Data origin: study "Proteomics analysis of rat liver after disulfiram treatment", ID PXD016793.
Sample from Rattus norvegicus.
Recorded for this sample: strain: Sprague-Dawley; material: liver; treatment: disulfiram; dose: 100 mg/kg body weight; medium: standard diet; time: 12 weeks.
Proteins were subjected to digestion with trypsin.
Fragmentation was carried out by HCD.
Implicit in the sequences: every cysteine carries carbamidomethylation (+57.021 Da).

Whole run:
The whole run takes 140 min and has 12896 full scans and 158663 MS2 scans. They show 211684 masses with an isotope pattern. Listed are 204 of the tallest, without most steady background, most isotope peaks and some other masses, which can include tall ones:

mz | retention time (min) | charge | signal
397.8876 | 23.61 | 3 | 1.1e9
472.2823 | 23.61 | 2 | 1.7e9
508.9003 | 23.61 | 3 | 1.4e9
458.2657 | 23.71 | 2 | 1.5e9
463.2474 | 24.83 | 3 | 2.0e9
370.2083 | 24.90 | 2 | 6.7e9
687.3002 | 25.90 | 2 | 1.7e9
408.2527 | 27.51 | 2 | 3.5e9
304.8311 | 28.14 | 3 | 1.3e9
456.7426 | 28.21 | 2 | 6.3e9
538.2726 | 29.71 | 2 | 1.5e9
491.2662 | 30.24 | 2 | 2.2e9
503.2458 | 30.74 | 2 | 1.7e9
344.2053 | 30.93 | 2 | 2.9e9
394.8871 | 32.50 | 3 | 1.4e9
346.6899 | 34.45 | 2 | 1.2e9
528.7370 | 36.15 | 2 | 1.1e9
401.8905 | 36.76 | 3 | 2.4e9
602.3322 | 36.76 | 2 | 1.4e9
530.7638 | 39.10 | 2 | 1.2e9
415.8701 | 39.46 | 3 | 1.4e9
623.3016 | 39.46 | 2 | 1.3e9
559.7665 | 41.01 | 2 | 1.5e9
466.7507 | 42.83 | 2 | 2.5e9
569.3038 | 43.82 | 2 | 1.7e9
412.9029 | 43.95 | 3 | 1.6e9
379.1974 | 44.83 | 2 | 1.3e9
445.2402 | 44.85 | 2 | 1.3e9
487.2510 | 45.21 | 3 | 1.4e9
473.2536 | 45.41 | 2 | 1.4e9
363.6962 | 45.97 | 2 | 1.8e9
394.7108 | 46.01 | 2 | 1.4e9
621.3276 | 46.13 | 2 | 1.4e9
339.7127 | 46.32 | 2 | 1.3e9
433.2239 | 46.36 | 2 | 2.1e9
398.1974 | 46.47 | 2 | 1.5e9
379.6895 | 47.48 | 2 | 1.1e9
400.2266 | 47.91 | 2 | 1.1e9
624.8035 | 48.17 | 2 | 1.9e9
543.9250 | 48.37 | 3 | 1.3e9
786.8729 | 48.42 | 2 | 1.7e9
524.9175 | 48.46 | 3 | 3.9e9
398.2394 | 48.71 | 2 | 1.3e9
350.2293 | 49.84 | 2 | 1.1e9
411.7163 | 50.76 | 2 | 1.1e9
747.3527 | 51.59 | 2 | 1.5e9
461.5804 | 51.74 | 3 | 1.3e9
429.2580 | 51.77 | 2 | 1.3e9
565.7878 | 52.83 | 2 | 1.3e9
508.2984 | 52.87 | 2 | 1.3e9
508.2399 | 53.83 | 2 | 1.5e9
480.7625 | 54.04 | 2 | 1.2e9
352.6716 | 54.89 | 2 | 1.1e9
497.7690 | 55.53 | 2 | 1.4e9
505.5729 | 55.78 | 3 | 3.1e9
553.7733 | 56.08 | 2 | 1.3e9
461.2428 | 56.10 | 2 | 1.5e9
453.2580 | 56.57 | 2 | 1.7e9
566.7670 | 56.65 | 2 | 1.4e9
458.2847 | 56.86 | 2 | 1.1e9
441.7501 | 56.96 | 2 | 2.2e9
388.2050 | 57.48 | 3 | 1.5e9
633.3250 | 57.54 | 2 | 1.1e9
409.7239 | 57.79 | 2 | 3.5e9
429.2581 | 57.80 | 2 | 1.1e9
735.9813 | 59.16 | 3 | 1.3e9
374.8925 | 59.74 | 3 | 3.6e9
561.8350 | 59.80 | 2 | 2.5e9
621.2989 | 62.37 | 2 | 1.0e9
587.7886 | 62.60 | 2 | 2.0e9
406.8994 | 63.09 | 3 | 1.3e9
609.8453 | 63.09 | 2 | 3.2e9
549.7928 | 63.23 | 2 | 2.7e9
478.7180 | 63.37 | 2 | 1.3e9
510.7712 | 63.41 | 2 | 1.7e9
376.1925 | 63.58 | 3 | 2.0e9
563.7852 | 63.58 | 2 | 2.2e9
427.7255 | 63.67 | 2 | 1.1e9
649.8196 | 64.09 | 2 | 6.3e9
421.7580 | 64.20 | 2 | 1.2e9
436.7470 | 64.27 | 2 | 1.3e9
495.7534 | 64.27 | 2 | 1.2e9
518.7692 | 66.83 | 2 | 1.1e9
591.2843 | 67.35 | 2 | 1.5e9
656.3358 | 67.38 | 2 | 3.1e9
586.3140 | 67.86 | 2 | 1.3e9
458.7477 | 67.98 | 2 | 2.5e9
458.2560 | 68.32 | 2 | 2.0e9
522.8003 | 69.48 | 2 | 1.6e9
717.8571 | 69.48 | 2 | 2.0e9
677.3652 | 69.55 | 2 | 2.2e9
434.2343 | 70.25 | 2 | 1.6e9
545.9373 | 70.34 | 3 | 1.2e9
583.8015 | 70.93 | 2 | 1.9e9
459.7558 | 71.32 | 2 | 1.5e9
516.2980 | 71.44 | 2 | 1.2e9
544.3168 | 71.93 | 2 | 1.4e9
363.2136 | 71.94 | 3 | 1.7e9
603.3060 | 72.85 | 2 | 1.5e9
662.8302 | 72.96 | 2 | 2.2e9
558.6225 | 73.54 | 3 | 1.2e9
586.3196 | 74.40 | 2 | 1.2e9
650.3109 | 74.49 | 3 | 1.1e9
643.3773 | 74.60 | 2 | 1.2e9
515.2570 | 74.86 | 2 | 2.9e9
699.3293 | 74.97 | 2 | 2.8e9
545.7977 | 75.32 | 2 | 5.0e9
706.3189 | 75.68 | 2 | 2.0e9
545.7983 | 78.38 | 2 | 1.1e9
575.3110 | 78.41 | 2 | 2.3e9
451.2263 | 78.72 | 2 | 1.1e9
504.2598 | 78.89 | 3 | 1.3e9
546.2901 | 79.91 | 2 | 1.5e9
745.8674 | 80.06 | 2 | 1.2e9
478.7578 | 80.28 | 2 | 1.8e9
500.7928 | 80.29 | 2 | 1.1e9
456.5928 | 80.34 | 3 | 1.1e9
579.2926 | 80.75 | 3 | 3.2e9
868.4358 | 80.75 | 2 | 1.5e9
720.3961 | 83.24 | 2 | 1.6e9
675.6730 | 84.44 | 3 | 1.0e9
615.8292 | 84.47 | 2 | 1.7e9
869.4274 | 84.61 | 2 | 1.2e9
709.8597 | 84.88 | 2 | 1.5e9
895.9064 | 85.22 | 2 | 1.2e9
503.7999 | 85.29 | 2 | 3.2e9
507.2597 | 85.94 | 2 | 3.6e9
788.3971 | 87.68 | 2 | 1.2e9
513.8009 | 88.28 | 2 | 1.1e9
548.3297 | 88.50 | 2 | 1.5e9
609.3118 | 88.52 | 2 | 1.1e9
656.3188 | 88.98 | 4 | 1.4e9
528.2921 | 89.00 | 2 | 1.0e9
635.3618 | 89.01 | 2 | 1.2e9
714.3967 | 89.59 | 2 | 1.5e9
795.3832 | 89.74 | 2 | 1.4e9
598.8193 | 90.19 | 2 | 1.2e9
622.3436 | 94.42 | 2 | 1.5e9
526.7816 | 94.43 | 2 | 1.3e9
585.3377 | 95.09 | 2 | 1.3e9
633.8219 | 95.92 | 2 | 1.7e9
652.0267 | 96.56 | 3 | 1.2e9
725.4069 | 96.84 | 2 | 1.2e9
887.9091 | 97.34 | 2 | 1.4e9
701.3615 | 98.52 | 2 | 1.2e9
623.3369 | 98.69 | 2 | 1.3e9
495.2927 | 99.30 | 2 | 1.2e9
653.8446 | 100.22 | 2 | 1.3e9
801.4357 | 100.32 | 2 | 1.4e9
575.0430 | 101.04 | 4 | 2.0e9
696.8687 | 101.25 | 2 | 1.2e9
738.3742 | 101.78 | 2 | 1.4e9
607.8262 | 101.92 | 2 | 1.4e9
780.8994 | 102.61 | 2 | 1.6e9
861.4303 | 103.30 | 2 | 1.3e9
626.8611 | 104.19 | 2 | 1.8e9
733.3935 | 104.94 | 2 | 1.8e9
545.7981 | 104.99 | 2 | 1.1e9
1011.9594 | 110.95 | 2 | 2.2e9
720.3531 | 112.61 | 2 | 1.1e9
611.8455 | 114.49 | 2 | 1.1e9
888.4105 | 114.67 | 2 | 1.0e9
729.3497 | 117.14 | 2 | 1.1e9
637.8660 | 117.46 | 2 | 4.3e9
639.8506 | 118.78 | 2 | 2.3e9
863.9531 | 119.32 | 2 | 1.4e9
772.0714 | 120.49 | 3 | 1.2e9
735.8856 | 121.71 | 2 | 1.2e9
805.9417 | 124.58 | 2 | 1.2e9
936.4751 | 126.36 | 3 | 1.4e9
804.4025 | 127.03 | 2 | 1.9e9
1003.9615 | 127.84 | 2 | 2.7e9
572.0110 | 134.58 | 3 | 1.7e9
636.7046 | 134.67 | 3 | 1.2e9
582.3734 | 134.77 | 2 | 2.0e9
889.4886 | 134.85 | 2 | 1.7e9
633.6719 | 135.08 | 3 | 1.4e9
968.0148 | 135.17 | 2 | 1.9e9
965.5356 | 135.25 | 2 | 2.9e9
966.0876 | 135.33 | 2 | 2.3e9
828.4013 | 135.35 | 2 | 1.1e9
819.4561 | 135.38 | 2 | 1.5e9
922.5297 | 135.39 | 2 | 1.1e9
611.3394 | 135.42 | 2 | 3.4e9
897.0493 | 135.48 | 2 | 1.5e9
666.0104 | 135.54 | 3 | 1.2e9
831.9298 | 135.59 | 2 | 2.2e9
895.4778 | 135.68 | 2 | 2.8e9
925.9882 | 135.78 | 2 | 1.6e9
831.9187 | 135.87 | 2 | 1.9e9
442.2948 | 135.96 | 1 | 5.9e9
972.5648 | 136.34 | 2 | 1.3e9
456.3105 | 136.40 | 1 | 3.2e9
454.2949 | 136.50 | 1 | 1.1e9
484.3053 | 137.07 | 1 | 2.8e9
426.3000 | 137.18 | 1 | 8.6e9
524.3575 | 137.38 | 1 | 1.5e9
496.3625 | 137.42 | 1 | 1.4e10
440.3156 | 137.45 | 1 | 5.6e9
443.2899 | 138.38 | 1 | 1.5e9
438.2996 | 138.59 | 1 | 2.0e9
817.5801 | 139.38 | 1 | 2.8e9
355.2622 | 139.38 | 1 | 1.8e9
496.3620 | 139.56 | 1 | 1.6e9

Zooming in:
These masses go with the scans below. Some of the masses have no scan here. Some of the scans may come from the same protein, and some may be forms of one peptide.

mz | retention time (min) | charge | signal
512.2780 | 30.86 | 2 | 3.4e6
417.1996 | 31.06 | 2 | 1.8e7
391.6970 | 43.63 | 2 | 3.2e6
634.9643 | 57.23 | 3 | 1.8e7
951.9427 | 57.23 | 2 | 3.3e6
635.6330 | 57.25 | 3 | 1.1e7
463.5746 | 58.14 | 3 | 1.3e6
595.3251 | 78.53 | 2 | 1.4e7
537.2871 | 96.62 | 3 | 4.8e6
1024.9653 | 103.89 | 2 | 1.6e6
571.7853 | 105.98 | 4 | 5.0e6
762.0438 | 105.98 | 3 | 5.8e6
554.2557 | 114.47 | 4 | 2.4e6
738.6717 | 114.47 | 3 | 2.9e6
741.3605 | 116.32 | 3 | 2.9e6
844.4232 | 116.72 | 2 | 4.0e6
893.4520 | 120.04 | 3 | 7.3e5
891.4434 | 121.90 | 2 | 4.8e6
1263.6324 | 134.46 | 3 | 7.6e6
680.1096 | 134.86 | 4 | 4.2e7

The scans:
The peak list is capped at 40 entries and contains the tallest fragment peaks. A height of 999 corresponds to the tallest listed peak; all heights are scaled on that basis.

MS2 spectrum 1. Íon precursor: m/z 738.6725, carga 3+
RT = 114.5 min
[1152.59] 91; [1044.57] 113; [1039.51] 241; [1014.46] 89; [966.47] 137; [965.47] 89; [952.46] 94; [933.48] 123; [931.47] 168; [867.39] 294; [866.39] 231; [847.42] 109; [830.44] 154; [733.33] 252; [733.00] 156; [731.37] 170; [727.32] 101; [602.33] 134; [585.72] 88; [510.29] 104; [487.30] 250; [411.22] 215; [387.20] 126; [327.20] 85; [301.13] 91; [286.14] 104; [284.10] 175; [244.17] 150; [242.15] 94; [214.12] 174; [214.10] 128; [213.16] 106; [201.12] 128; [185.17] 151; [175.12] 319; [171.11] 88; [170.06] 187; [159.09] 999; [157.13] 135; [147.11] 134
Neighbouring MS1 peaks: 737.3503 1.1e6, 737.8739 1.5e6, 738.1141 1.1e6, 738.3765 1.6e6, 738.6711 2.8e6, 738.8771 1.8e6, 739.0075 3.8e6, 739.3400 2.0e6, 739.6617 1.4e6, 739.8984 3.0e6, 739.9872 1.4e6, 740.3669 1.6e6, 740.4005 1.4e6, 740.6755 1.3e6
Explained peaks:
immonium W: 159.09
y1: 175.12
precursor-NH3(3+)+i: 733.33
y4: 487.30
b2-NH3: 284.10
y6: 731.37
precursor-NH3(3+): 733.00
y7: 830.44
y5: 602.33
TV internal: 201.12
y9: 1044.57
QL internal: 242.15
b2: 301.13
y18(2+): 1014.46
LG internal: 171.11
Proposed peptide: WNTDNTLGTEITVEDQLAR with a calcium ion in place of two protons (+37.947 Da); the site is not settled (prob. 90%)
From: Non-selective voltage-gated ion channel VDAC1 (Vdac1, Q9Z2L0)

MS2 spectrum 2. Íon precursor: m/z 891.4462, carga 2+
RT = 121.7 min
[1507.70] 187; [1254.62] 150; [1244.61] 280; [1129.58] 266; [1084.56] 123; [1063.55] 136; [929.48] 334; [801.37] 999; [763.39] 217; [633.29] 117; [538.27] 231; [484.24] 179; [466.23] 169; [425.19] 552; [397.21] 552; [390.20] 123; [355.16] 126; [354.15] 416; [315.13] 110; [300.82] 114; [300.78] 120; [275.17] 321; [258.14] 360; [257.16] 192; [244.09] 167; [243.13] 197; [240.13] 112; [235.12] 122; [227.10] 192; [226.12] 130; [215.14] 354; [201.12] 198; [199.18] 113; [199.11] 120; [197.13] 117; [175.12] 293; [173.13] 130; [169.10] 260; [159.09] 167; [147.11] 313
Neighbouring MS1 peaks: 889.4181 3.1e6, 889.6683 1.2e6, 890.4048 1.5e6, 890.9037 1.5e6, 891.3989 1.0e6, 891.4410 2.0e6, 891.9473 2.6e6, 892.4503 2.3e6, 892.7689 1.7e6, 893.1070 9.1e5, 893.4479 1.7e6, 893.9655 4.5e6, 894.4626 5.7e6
Explained peaks: none made
Proposed peptide: no peptide assigned

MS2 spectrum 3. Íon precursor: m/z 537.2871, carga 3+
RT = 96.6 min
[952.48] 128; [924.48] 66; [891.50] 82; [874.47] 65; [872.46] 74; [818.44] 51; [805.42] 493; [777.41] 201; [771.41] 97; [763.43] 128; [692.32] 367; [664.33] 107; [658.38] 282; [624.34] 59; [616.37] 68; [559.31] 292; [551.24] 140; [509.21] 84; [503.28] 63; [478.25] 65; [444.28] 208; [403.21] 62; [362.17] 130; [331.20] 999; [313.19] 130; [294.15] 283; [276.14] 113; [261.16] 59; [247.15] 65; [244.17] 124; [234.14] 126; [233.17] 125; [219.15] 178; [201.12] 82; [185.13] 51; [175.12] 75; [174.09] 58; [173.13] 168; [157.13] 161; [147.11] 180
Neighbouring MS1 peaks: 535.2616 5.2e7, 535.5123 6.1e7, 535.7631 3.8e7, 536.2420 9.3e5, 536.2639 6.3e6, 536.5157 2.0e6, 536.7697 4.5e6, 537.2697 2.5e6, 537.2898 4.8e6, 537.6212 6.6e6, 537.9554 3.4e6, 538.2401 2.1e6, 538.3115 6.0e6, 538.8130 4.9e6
Explained peaks:
b6: 692.32
y5: 559.31
y4: 444.28
y1: 147.11
y2: 244.17
a6: 664.33
y9(2+): 503.28
Proposed peptide: EFQSLSVFIDSIPK (prob. 85%)
From: Enkurin, TRPC channel interacting protein (Enkur, A0ABK0LXP7)

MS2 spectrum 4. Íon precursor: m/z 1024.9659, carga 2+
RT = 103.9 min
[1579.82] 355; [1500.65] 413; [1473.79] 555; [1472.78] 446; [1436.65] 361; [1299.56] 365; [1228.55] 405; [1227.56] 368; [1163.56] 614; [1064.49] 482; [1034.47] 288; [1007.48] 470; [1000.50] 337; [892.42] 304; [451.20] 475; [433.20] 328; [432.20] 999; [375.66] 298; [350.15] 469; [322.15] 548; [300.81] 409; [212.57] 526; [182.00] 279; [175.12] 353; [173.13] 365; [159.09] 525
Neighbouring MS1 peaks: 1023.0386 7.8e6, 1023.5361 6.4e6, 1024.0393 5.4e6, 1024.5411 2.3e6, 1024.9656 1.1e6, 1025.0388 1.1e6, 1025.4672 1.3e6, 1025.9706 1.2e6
Explained peaks:
y3: 432.20
a2: 322.15
immonium W: 159.09
y9: 1064.49
b3: 451.20
y8: 1007.48
b2: 350.15
y10: 1227.56
y1: 175.12
y7: 892.42
Proposed peptide: WYTVNSAYGDTIVM[Oxidation]PCR (prob. 99%)
From: CD166 antigen (Alcam, O35112)

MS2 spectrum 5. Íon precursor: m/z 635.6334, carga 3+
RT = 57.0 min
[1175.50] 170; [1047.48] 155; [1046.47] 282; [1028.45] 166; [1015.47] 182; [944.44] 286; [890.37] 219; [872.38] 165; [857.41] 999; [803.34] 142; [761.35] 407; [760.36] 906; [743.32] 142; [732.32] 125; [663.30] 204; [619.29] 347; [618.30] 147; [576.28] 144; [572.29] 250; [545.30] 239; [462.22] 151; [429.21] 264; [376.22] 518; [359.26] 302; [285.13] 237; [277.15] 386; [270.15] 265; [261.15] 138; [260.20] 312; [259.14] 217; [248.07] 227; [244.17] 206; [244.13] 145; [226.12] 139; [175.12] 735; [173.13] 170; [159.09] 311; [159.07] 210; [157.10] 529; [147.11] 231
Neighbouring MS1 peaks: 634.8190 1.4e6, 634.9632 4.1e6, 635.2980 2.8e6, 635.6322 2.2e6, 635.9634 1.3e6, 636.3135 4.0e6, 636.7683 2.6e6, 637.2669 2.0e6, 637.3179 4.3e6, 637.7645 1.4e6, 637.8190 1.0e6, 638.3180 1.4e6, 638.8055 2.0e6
Explained peaks:
y8: 857.41
y7: 760.36
b2: 157.10
y9: 944.44
b10: 1046.47
y8(2+): 429.21
FH internal: 285.13
y1: 147.11
y6: 663.30
y10: 1015.47
y11: 1175.50
b10-H2O: 1028.45
b3: 244.13
y5: 576.28
y7-NH3: 743.32
b3-H2O: 226.12
y2: 261.15
Proposed peptide: GVSTVFHCASPPSNSNNK isolated at M+2 (prob. 99%)
From: Sterol-4-alpha-carboxylate 3-dehydrogenase, decarboxylating (Nsdhl, Q5PPL3)

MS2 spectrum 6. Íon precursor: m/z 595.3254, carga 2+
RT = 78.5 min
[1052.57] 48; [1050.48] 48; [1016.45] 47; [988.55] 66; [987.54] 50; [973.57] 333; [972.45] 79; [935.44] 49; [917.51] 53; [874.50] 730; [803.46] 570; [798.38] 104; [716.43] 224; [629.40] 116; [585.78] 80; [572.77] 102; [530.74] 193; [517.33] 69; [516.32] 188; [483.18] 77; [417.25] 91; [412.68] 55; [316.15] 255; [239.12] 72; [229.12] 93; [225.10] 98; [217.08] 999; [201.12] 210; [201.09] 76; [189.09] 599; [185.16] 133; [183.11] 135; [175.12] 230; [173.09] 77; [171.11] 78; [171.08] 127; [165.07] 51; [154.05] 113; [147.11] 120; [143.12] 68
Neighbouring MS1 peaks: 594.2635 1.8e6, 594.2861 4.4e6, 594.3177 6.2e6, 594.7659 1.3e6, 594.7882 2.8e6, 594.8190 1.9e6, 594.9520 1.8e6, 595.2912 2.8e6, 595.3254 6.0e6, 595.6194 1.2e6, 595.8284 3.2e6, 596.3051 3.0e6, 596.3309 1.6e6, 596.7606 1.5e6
Explained peaks:
y7: 803.46
y1: 175.12
y6: 716.43
y4: 516.32
y5: 629.40
Proposed peptide: KEESSLDLIR (prob. 90%)
From: Ubiquitin conjugation factor E4 (Ube4b, A0A8I6G4J1)

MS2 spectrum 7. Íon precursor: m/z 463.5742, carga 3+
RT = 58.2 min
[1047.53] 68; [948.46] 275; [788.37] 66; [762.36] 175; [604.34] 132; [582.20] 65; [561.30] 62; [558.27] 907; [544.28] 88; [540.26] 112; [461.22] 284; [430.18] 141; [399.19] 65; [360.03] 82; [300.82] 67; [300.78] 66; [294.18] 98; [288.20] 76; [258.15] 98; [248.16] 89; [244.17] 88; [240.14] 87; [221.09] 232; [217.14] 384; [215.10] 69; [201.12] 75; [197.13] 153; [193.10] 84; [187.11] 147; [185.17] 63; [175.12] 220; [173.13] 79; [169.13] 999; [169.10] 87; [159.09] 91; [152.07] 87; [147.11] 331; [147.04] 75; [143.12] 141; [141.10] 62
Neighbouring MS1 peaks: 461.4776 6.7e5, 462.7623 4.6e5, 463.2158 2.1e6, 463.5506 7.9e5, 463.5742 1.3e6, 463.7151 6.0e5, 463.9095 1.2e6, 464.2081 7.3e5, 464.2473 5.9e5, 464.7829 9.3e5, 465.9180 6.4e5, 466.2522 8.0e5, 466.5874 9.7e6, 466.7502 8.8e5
Explained peaks:
a2: 217.14
y1: 147.11
y8: 948.46
y2-H2O: 258.15
y9: 1047.53
Proposed peptide: LMPVSDINDKEK (prob. 90%)
From: Amidophosphoribosyltransferase (Ppat, P35433)

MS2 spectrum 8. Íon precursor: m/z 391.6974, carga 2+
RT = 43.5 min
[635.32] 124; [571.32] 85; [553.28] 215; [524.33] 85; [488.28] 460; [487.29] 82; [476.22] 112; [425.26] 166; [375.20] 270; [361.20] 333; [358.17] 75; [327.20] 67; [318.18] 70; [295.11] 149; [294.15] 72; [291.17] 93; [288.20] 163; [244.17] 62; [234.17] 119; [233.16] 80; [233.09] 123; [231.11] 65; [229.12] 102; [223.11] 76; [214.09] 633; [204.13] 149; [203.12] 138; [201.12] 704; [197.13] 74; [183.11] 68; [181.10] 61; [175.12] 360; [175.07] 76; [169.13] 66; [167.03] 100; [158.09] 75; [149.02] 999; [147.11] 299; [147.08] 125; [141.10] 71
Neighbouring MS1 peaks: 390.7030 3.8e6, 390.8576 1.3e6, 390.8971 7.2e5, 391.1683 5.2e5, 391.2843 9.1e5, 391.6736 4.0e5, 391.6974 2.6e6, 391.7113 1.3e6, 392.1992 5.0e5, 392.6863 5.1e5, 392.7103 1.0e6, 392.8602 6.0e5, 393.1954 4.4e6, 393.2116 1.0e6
Explained peaks:
y5: 488.28
y1: 147.11
y4: 375.20
y2: 204.13
b2: 295.11
y6: 635.32
y6-CH4SO: 571.32
y4-NH3: 358.17
y3: 318.18
b2-CH4SO: 231.11
Proposed peptide: FM[Oxidation]IGNGK (prob. 99%)
From: Sterol-4-alpha-carboxylate 3-dehydrogenase, decarboxylating (Nsdhl, Q5PPL3)

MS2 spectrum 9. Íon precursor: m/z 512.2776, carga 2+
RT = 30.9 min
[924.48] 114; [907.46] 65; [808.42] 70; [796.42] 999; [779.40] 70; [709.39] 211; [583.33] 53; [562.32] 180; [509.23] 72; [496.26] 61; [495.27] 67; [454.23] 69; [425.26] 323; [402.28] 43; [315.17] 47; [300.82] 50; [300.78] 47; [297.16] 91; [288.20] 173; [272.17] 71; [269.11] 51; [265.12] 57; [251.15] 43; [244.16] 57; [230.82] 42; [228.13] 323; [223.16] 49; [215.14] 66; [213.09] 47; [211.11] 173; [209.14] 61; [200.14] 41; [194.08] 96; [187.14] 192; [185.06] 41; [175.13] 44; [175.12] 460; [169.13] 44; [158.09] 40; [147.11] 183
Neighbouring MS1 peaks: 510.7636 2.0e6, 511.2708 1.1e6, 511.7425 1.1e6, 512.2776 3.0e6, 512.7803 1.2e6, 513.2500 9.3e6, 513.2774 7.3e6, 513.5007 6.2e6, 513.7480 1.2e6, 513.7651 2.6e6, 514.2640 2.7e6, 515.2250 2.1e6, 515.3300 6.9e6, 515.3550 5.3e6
Explained peaks:
y6: 796.42
y1: 175.12
b2: 228.13
y3: 425.26
y5: 709.39
y4: 562.32
b2-NH3: 211.11
y2: 288.20
y7: 924.48
b3-H2O: 297.16
SFHH internal: 509.23
y6-NH3: 779.40
y7-NH3(2+): 454.23
y7-NH3: 907.46
HL-CO internal: 223.16
b3: 315.17
HL internal: 251.15
a2: 200.14
y1-NH3: 158.09
Proposed peptide: VQSFHHLR (prob. 99%)
From: Sterol-4-alpha-carboxylate 3-dehydrogenase, decarboxylating (Nsdhl, Q5PPL3)

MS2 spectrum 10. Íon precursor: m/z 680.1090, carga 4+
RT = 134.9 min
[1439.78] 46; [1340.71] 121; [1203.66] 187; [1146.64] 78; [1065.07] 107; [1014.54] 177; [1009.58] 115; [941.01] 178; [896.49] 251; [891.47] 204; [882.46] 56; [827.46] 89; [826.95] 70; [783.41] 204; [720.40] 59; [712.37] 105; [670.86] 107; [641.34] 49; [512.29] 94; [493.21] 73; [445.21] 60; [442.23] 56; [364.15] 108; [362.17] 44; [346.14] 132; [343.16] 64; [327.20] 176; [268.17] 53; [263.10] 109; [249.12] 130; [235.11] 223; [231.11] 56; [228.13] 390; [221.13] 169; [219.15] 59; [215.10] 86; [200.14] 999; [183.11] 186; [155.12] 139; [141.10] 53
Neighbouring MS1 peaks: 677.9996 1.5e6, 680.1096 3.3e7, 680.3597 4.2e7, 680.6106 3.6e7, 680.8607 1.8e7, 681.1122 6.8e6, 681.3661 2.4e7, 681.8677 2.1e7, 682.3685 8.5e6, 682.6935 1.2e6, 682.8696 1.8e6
Explained peaks:
a2: 200.14
b2: 228.13
y8: 896.49
DF-CO internal: 235.11
y7: 783.41
y16(2+): 891.47
y11: 1203.66
y17(2+): 941.01
y18(2+): 1014.54
b3: 327.20
FT-CO internal: 221.13
DFT-H2O internal: 346.14
FT internal: 249.12
y12: 1340.71
y9: 1009.58
DF internal: 263.10
DFT internal: 364.15
y19(2+): 1065.07
y12(2+): 670.86
y6: 712.37
y4: 512.29
y15(2+)+i: 827.46
VD internal: 215.10
y10: 1146.64
y15(2+): 826.95
VEN internal: 343.16
y13(2+): 720.40
y16-H2O(2+): 882.46
FT-H2O internal: 231.11
b4: 442.23
y5: 641.34
y13: 1439.78
VDF internal: 362.17
Proposed peptide: NLVDFTFVENVVHGHILAAEHLSR (prob. 99%)
From: Sterol-4-alpha-carboxylate 3-dehydrogenase, decarboxylating (Nsdhl, Q5PPL3)

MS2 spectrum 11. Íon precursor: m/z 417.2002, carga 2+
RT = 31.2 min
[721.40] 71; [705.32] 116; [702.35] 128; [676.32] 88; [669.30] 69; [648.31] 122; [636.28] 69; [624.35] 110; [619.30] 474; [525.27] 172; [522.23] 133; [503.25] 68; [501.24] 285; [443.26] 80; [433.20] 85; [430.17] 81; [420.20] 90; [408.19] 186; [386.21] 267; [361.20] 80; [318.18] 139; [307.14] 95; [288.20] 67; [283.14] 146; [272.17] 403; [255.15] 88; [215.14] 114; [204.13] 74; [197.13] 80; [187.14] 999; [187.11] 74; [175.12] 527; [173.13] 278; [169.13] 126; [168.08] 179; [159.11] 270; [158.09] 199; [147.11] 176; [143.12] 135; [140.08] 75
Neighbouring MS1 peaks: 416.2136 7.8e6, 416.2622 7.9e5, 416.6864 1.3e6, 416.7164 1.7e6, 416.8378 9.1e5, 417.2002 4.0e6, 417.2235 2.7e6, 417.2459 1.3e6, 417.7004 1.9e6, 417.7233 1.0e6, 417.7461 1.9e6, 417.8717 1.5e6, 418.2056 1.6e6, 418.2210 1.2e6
Explained peaks:
y1: 175.12
y2: 272.17
y4: 501.24
y3: 386.21
a2: 158.09
precursor-H2O(2+): 408.19
b2-H2O: 168.08
y5: 648.31
y6: 705.32
y2-NH3: 255.15
b4-H2O: 430.17
Proposed peptide: QGFDNPR (prob. 98%)
From: Sterol-4-alpha-carboxylate 3-dehydrogenase, decarboxylating (Nsdhl, Q5PPL3)

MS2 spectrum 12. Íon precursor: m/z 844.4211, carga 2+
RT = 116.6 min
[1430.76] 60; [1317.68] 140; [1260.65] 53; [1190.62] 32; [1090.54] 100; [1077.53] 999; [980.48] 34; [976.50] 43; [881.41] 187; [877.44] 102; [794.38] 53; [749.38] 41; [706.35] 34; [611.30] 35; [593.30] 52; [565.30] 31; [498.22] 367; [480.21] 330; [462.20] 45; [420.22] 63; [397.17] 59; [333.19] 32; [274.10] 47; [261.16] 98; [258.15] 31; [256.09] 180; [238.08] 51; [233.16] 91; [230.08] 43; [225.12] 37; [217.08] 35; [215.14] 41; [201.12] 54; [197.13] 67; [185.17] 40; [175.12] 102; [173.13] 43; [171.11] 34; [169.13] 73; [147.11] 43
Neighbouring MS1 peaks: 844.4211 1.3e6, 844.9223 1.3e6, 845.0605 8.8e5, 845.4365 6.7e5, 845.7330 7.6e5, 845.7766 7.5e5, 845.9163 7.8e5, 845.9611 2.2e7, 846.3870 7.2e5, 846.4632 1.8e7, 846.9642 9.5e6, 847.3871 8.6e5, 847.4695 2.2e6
Explained peaks:
y10: 1077.53
b5: 498.22
b5-H2O: 480.21
y8: 881.41
GDT-H2O internal: 256.09
y1: 175.12
a2: 197.13
y4: 420.22
b4: 397.17
IS internal: 201.12
y7: 794.38
b6-H2O: 593.30
GDT internal: 274.10
SCTI internal: 462.20
IS-CO internal: 173.13
TL internal: 215.14
b2: 225.12
b6: 611.30
DT internal: 217.08
y9: 980.48
IG internal: 171.11
y3: 333.19
y11: 1190.62
Proposed peptide: [Gln->pyro-Glu]-QIGDTLPVSCTISASR (prob. 99%)
From: CD166 antigen (Alcam, O35112)

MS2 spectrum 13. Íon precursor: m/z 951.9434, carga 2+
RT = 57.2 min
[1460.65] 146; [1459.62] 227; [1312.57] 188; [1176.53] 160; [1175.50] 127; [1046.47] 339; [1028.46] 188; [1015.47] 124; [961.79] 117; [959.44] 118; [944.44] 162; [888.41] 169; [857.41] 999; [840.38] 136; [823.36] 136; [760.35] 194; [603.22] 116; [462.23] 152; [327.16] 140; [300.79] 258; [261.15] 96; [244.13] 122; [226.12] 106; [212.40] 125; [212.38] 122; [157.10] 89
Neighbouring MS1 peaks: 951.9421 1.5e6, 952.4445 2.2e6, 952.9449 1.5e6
Explained peaks:
y8: 857.41
b10: 1046.47
y13: 1459.62
y7: 760.35
y12: 1312.57
b10-H2O: 1028.46
b8: 888.41
y9: 944.44
y4: 462.23
b4-H2O: 327.16
y8-NH3: 840.38
y11: 1175.50
y10: 1015.47
b3: 244.13
b9: 959.44
b3-H2O: 226.12
y2: 261.15
b2: 157.10
Proposed peptide: GVSTVFHCASPPSNSNNK (prob. 99%)
From: Sterol-4-alpha-carboxylate 3-dehydrogenase, decarboxylating (Nsdhl, Q5PPL3)

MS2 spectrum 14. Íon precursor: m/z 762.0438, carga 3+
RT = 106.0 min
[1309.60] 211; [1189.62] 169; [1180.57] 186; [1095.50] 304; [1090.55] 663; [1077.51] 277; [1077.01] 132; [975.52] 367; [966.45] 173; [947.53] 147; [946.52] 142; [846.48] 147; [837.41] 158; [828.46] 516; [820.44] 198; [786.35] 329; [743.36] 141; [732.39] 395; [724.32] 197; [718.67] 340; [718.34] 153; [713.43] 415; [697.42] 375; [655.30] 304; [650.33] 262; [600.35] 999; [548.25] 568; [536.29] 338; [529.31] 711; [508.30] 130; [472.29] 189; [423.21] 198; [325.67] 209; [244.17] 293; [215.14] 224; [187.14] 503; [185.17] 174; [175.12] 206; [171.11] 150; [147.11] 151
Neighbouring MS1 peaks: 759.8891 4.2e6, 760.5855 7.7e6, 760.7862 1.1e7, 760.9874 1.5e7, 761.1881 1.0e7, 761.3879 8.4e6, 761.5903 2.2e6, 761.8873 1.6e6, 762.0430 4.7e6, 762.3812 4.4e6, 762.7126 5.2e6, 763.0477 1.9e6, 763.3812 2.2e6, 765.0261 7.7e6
Explained peaks:
y6: 600.35
y5: 529.31
y10: 1090.55
b9(2+): 548.25
y8: 828.46
y7: 713.43
y9: 975.52
b4: 536.29
b13(2+): 786.35
b11(2+): 655.30
b9: 1095.50
b5: 650.33
b11: 1309.60
b5(2+): 325.67
y1: 175.12
b3: 423.21
b7: 820.44
y4: 472.29
y11: 1189.62
LG internal: 171.11
a4: 508.30
Proposed peptide: REHINLGCDVDFDIAGPSIR (prob. 99%)
From: Non-selective voltage-gated ion channel VDAC1 (Vdac1, Q9Z2L0)

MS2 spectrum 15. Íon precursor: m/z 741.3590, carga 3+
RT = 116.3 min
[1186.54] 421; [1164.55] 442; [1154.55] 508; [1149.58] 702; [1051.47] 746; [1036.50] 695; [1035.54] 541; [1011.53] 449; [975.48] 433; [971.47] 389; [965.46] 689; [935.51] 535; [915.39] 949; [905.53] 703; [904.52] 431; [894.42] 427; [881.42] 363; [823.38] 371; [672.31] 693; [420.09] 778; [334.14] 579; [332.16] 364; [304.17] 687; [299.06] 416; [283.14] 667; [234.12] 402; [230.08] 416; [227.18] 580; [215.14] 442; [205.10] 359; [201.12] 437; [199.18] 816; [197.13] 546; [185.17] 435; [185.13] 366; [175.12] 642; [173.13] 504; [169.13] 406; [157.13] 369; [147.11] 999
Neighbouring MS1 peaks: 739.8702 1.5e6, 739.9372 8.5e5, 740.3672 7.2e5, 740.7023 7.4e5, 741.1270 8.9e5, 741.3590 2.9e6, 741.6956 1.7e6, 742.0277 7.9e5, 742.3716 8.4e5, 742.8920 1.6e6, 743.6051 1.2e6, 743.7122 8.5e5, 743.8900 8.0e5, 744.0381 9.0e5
Explained peaks: none made
Proposed peptide: no reliable match

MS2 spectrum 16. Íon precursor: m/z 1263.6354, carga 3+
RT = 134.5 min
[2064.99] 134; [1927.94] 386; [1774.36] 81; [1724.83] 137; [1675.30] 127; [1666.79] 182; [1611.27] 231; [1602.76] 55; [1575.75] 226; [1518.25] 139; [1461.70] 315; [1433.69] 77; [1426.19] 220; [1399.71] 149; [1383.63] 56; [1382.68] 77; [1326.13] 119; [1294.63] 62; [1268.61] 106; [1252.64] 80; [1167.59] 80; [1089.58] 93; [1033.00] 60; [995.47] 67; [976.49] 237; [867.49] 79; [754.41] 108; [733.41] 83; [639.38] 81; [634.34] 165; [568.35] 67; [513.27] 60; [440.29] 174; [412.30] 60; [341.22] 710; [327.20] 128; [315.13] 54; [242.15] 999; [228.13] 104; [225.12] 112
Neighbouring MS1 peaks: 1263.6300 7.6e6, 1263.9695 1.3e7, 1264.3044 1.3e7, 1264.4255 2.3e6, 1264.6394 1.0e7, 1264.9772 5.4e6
Explained peaks:
b2: 242.15
b3: 341.22
y18: 1927.94
y28(2+): 1461.70
y10: 976.49
y31(2+): 1611.27
y30(2+): 1575.75
y27(2+): 1426.19
y32-NH3(2+): 1666.79
b4: 440.29
y6: 634.34
y13: 1399.71
y29(2+): 1518.25
y33(2+): 1724.83
y19: 2064.99
QVV internal: 327.20
y32(2+): 1675.30
y25(2+): 1326.13
b2-NH3: 225.12
b7: 754.41
y24(2+): 1268.61
QV internal: 228.13
y11: 1089.58
y7: 733.41
b6: 639.38
y34(2+): 1774.36
y22(2+): 1167.59
y12: 1252.64
b8: 867.49
y26(2+): 1382.68
b5: 568.35
y19(2+): 1033.00
y31-NH3(2+): 1602.76
QAD internal: 315.13
Proposed peptide: LQVVQADIASIDSDAVVHPTNTDFYIGGEVGSTLEK (prob. 99%)
From: a variant or close relative of Core histone macro-H2A.1 (Macroh2a1, Q02874)

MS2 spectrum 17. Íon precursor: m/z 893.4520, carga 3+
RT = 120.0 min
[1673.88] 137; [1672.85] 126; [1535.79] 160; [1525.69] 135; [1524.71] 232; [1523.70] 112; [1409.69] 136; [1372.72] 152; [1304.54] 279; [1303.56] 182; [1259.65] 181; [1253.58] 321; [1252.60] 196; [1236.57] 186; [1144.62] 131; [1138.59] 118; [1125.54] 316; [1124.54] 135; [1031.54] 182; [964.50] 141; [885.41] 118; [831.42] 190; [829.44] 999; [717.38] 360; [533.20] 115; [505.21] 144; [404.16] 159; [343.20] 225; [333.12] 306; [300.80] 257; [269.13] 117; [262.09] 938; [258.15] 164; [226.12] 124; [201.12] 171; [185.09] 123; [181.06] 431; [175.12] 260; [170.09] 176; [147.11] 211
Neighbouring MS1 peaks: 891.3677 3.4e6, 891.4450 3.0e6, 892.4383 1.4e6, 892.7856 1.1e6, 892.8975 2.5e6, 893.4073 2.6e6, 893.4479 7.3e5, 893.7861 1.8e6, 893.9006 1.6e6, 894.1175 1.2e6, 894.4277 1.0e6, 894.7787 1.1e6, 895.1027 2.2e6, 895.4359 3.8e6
Explained peaks:
b2: 262.09
y7: 717.38
b11-H2O: 1125.54
b3: 333.12
y1: 147.11
y8: 831.42
y10: 1031.54
y12: 1259.65
y5-H2O(2+): 258.15
y14: 1535.79
b4: 404.16
y13: 1372.72
y11: 1144.62
y15: 1672.85
b3-CH4SO: 269.13
Proposed peptide: NM[Oxidation]AASTTITVHYLDLSLNPSGEVTK (prob. 99%)
From: CD166 antigen (Alcam, O35112)

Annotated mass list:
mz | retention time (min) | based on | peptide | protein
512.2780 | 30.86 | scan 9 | VQSFHHLR | Nsdhl
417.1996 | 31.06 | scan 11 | QGFDNPR | Nsdhl
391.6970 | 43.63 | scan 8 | FM[Oxidation]IGNGK | Nsdhl
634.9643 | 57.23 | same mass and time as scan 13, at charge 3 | GVSTVFHCASPPSNSNNK | Nsdhl
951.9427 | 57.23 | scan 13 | GVSTVFHCASPPSNSNNK | Nsdhl
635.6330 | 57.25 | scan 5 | GVSTVFHCASPPSNSNNK isolated at M+2 | Nsdhl
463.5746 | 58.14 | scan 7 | LMPVSDINDKEK | Ppat
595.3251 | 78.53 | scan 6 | KEESSLDLIR | Ube4b
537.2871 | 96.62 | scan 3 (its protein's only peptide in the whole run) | EFQSLSVFIDSIPK | Enkur (rests on one peptide)
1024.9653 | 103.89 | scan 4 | WYTVNSAYGDTIVM[Oxidation]PCR | Alcam
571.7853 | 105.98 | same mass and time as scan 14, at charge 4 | REHINLGCDVDFDIAGPSIR | Vdac1
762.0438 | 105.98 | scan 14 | REHINLGCDVDFDIAGPSIR | Vdac1
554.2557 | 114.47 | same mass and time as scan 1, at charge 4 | WNTDNTLGTEITVEDQLAR with a calcium ion in place of two protons (+37.947 Da) (unlocalised) | Vdac1
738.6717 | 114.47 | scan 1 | WNTDNTLGTEITVEDQLAR with a calcium ion in place of two protons (+37.947 Da); the site is not settled | Vdac1
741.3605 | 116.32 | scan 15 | no label | -
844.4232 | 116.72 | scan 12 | [Gln->pyro-Glu]-QIGDTLPVSCTISASR | Alcam
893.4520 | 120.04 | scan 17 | NM[Oxidation]AASTTITVHYLDLSLNPSGEVTK | Alcam
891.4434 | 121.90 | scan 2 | no label | -
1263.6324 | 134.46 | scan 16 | LQVVQADIASIDSDAVVHPTNTDFYIGGEVGSTLEK | a variant or close relative of Macroh2a1
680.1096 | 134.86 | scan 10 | NLVDFTFVENVVHGHILAAEHLSR | Nsdhl

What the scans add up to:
- Scans 1 and 14: 2 peptides of Non-selective voltage-gated ion channel VDAC1 (Vdac1, Q9Z2L0). These scans cover residues 75-93 and 120-139 of its 283 residues.
- Scans 4, 12 and 17: 3 peptides of CD166 antigen (Alcam, O35112). These scans cover residues 28-44 and 320-360 of its 583 residues.
- Scans 5, 8, 9, 10, 11 and 13: 5 peptides of Sterol-4-alpha-carboxylate 3-dehydrogenase, decarboxylating (Nsdhl, Q5PPL3). These scans cover residues 60-66, 86-103, 215-245 and 352-359 of its 362 residues.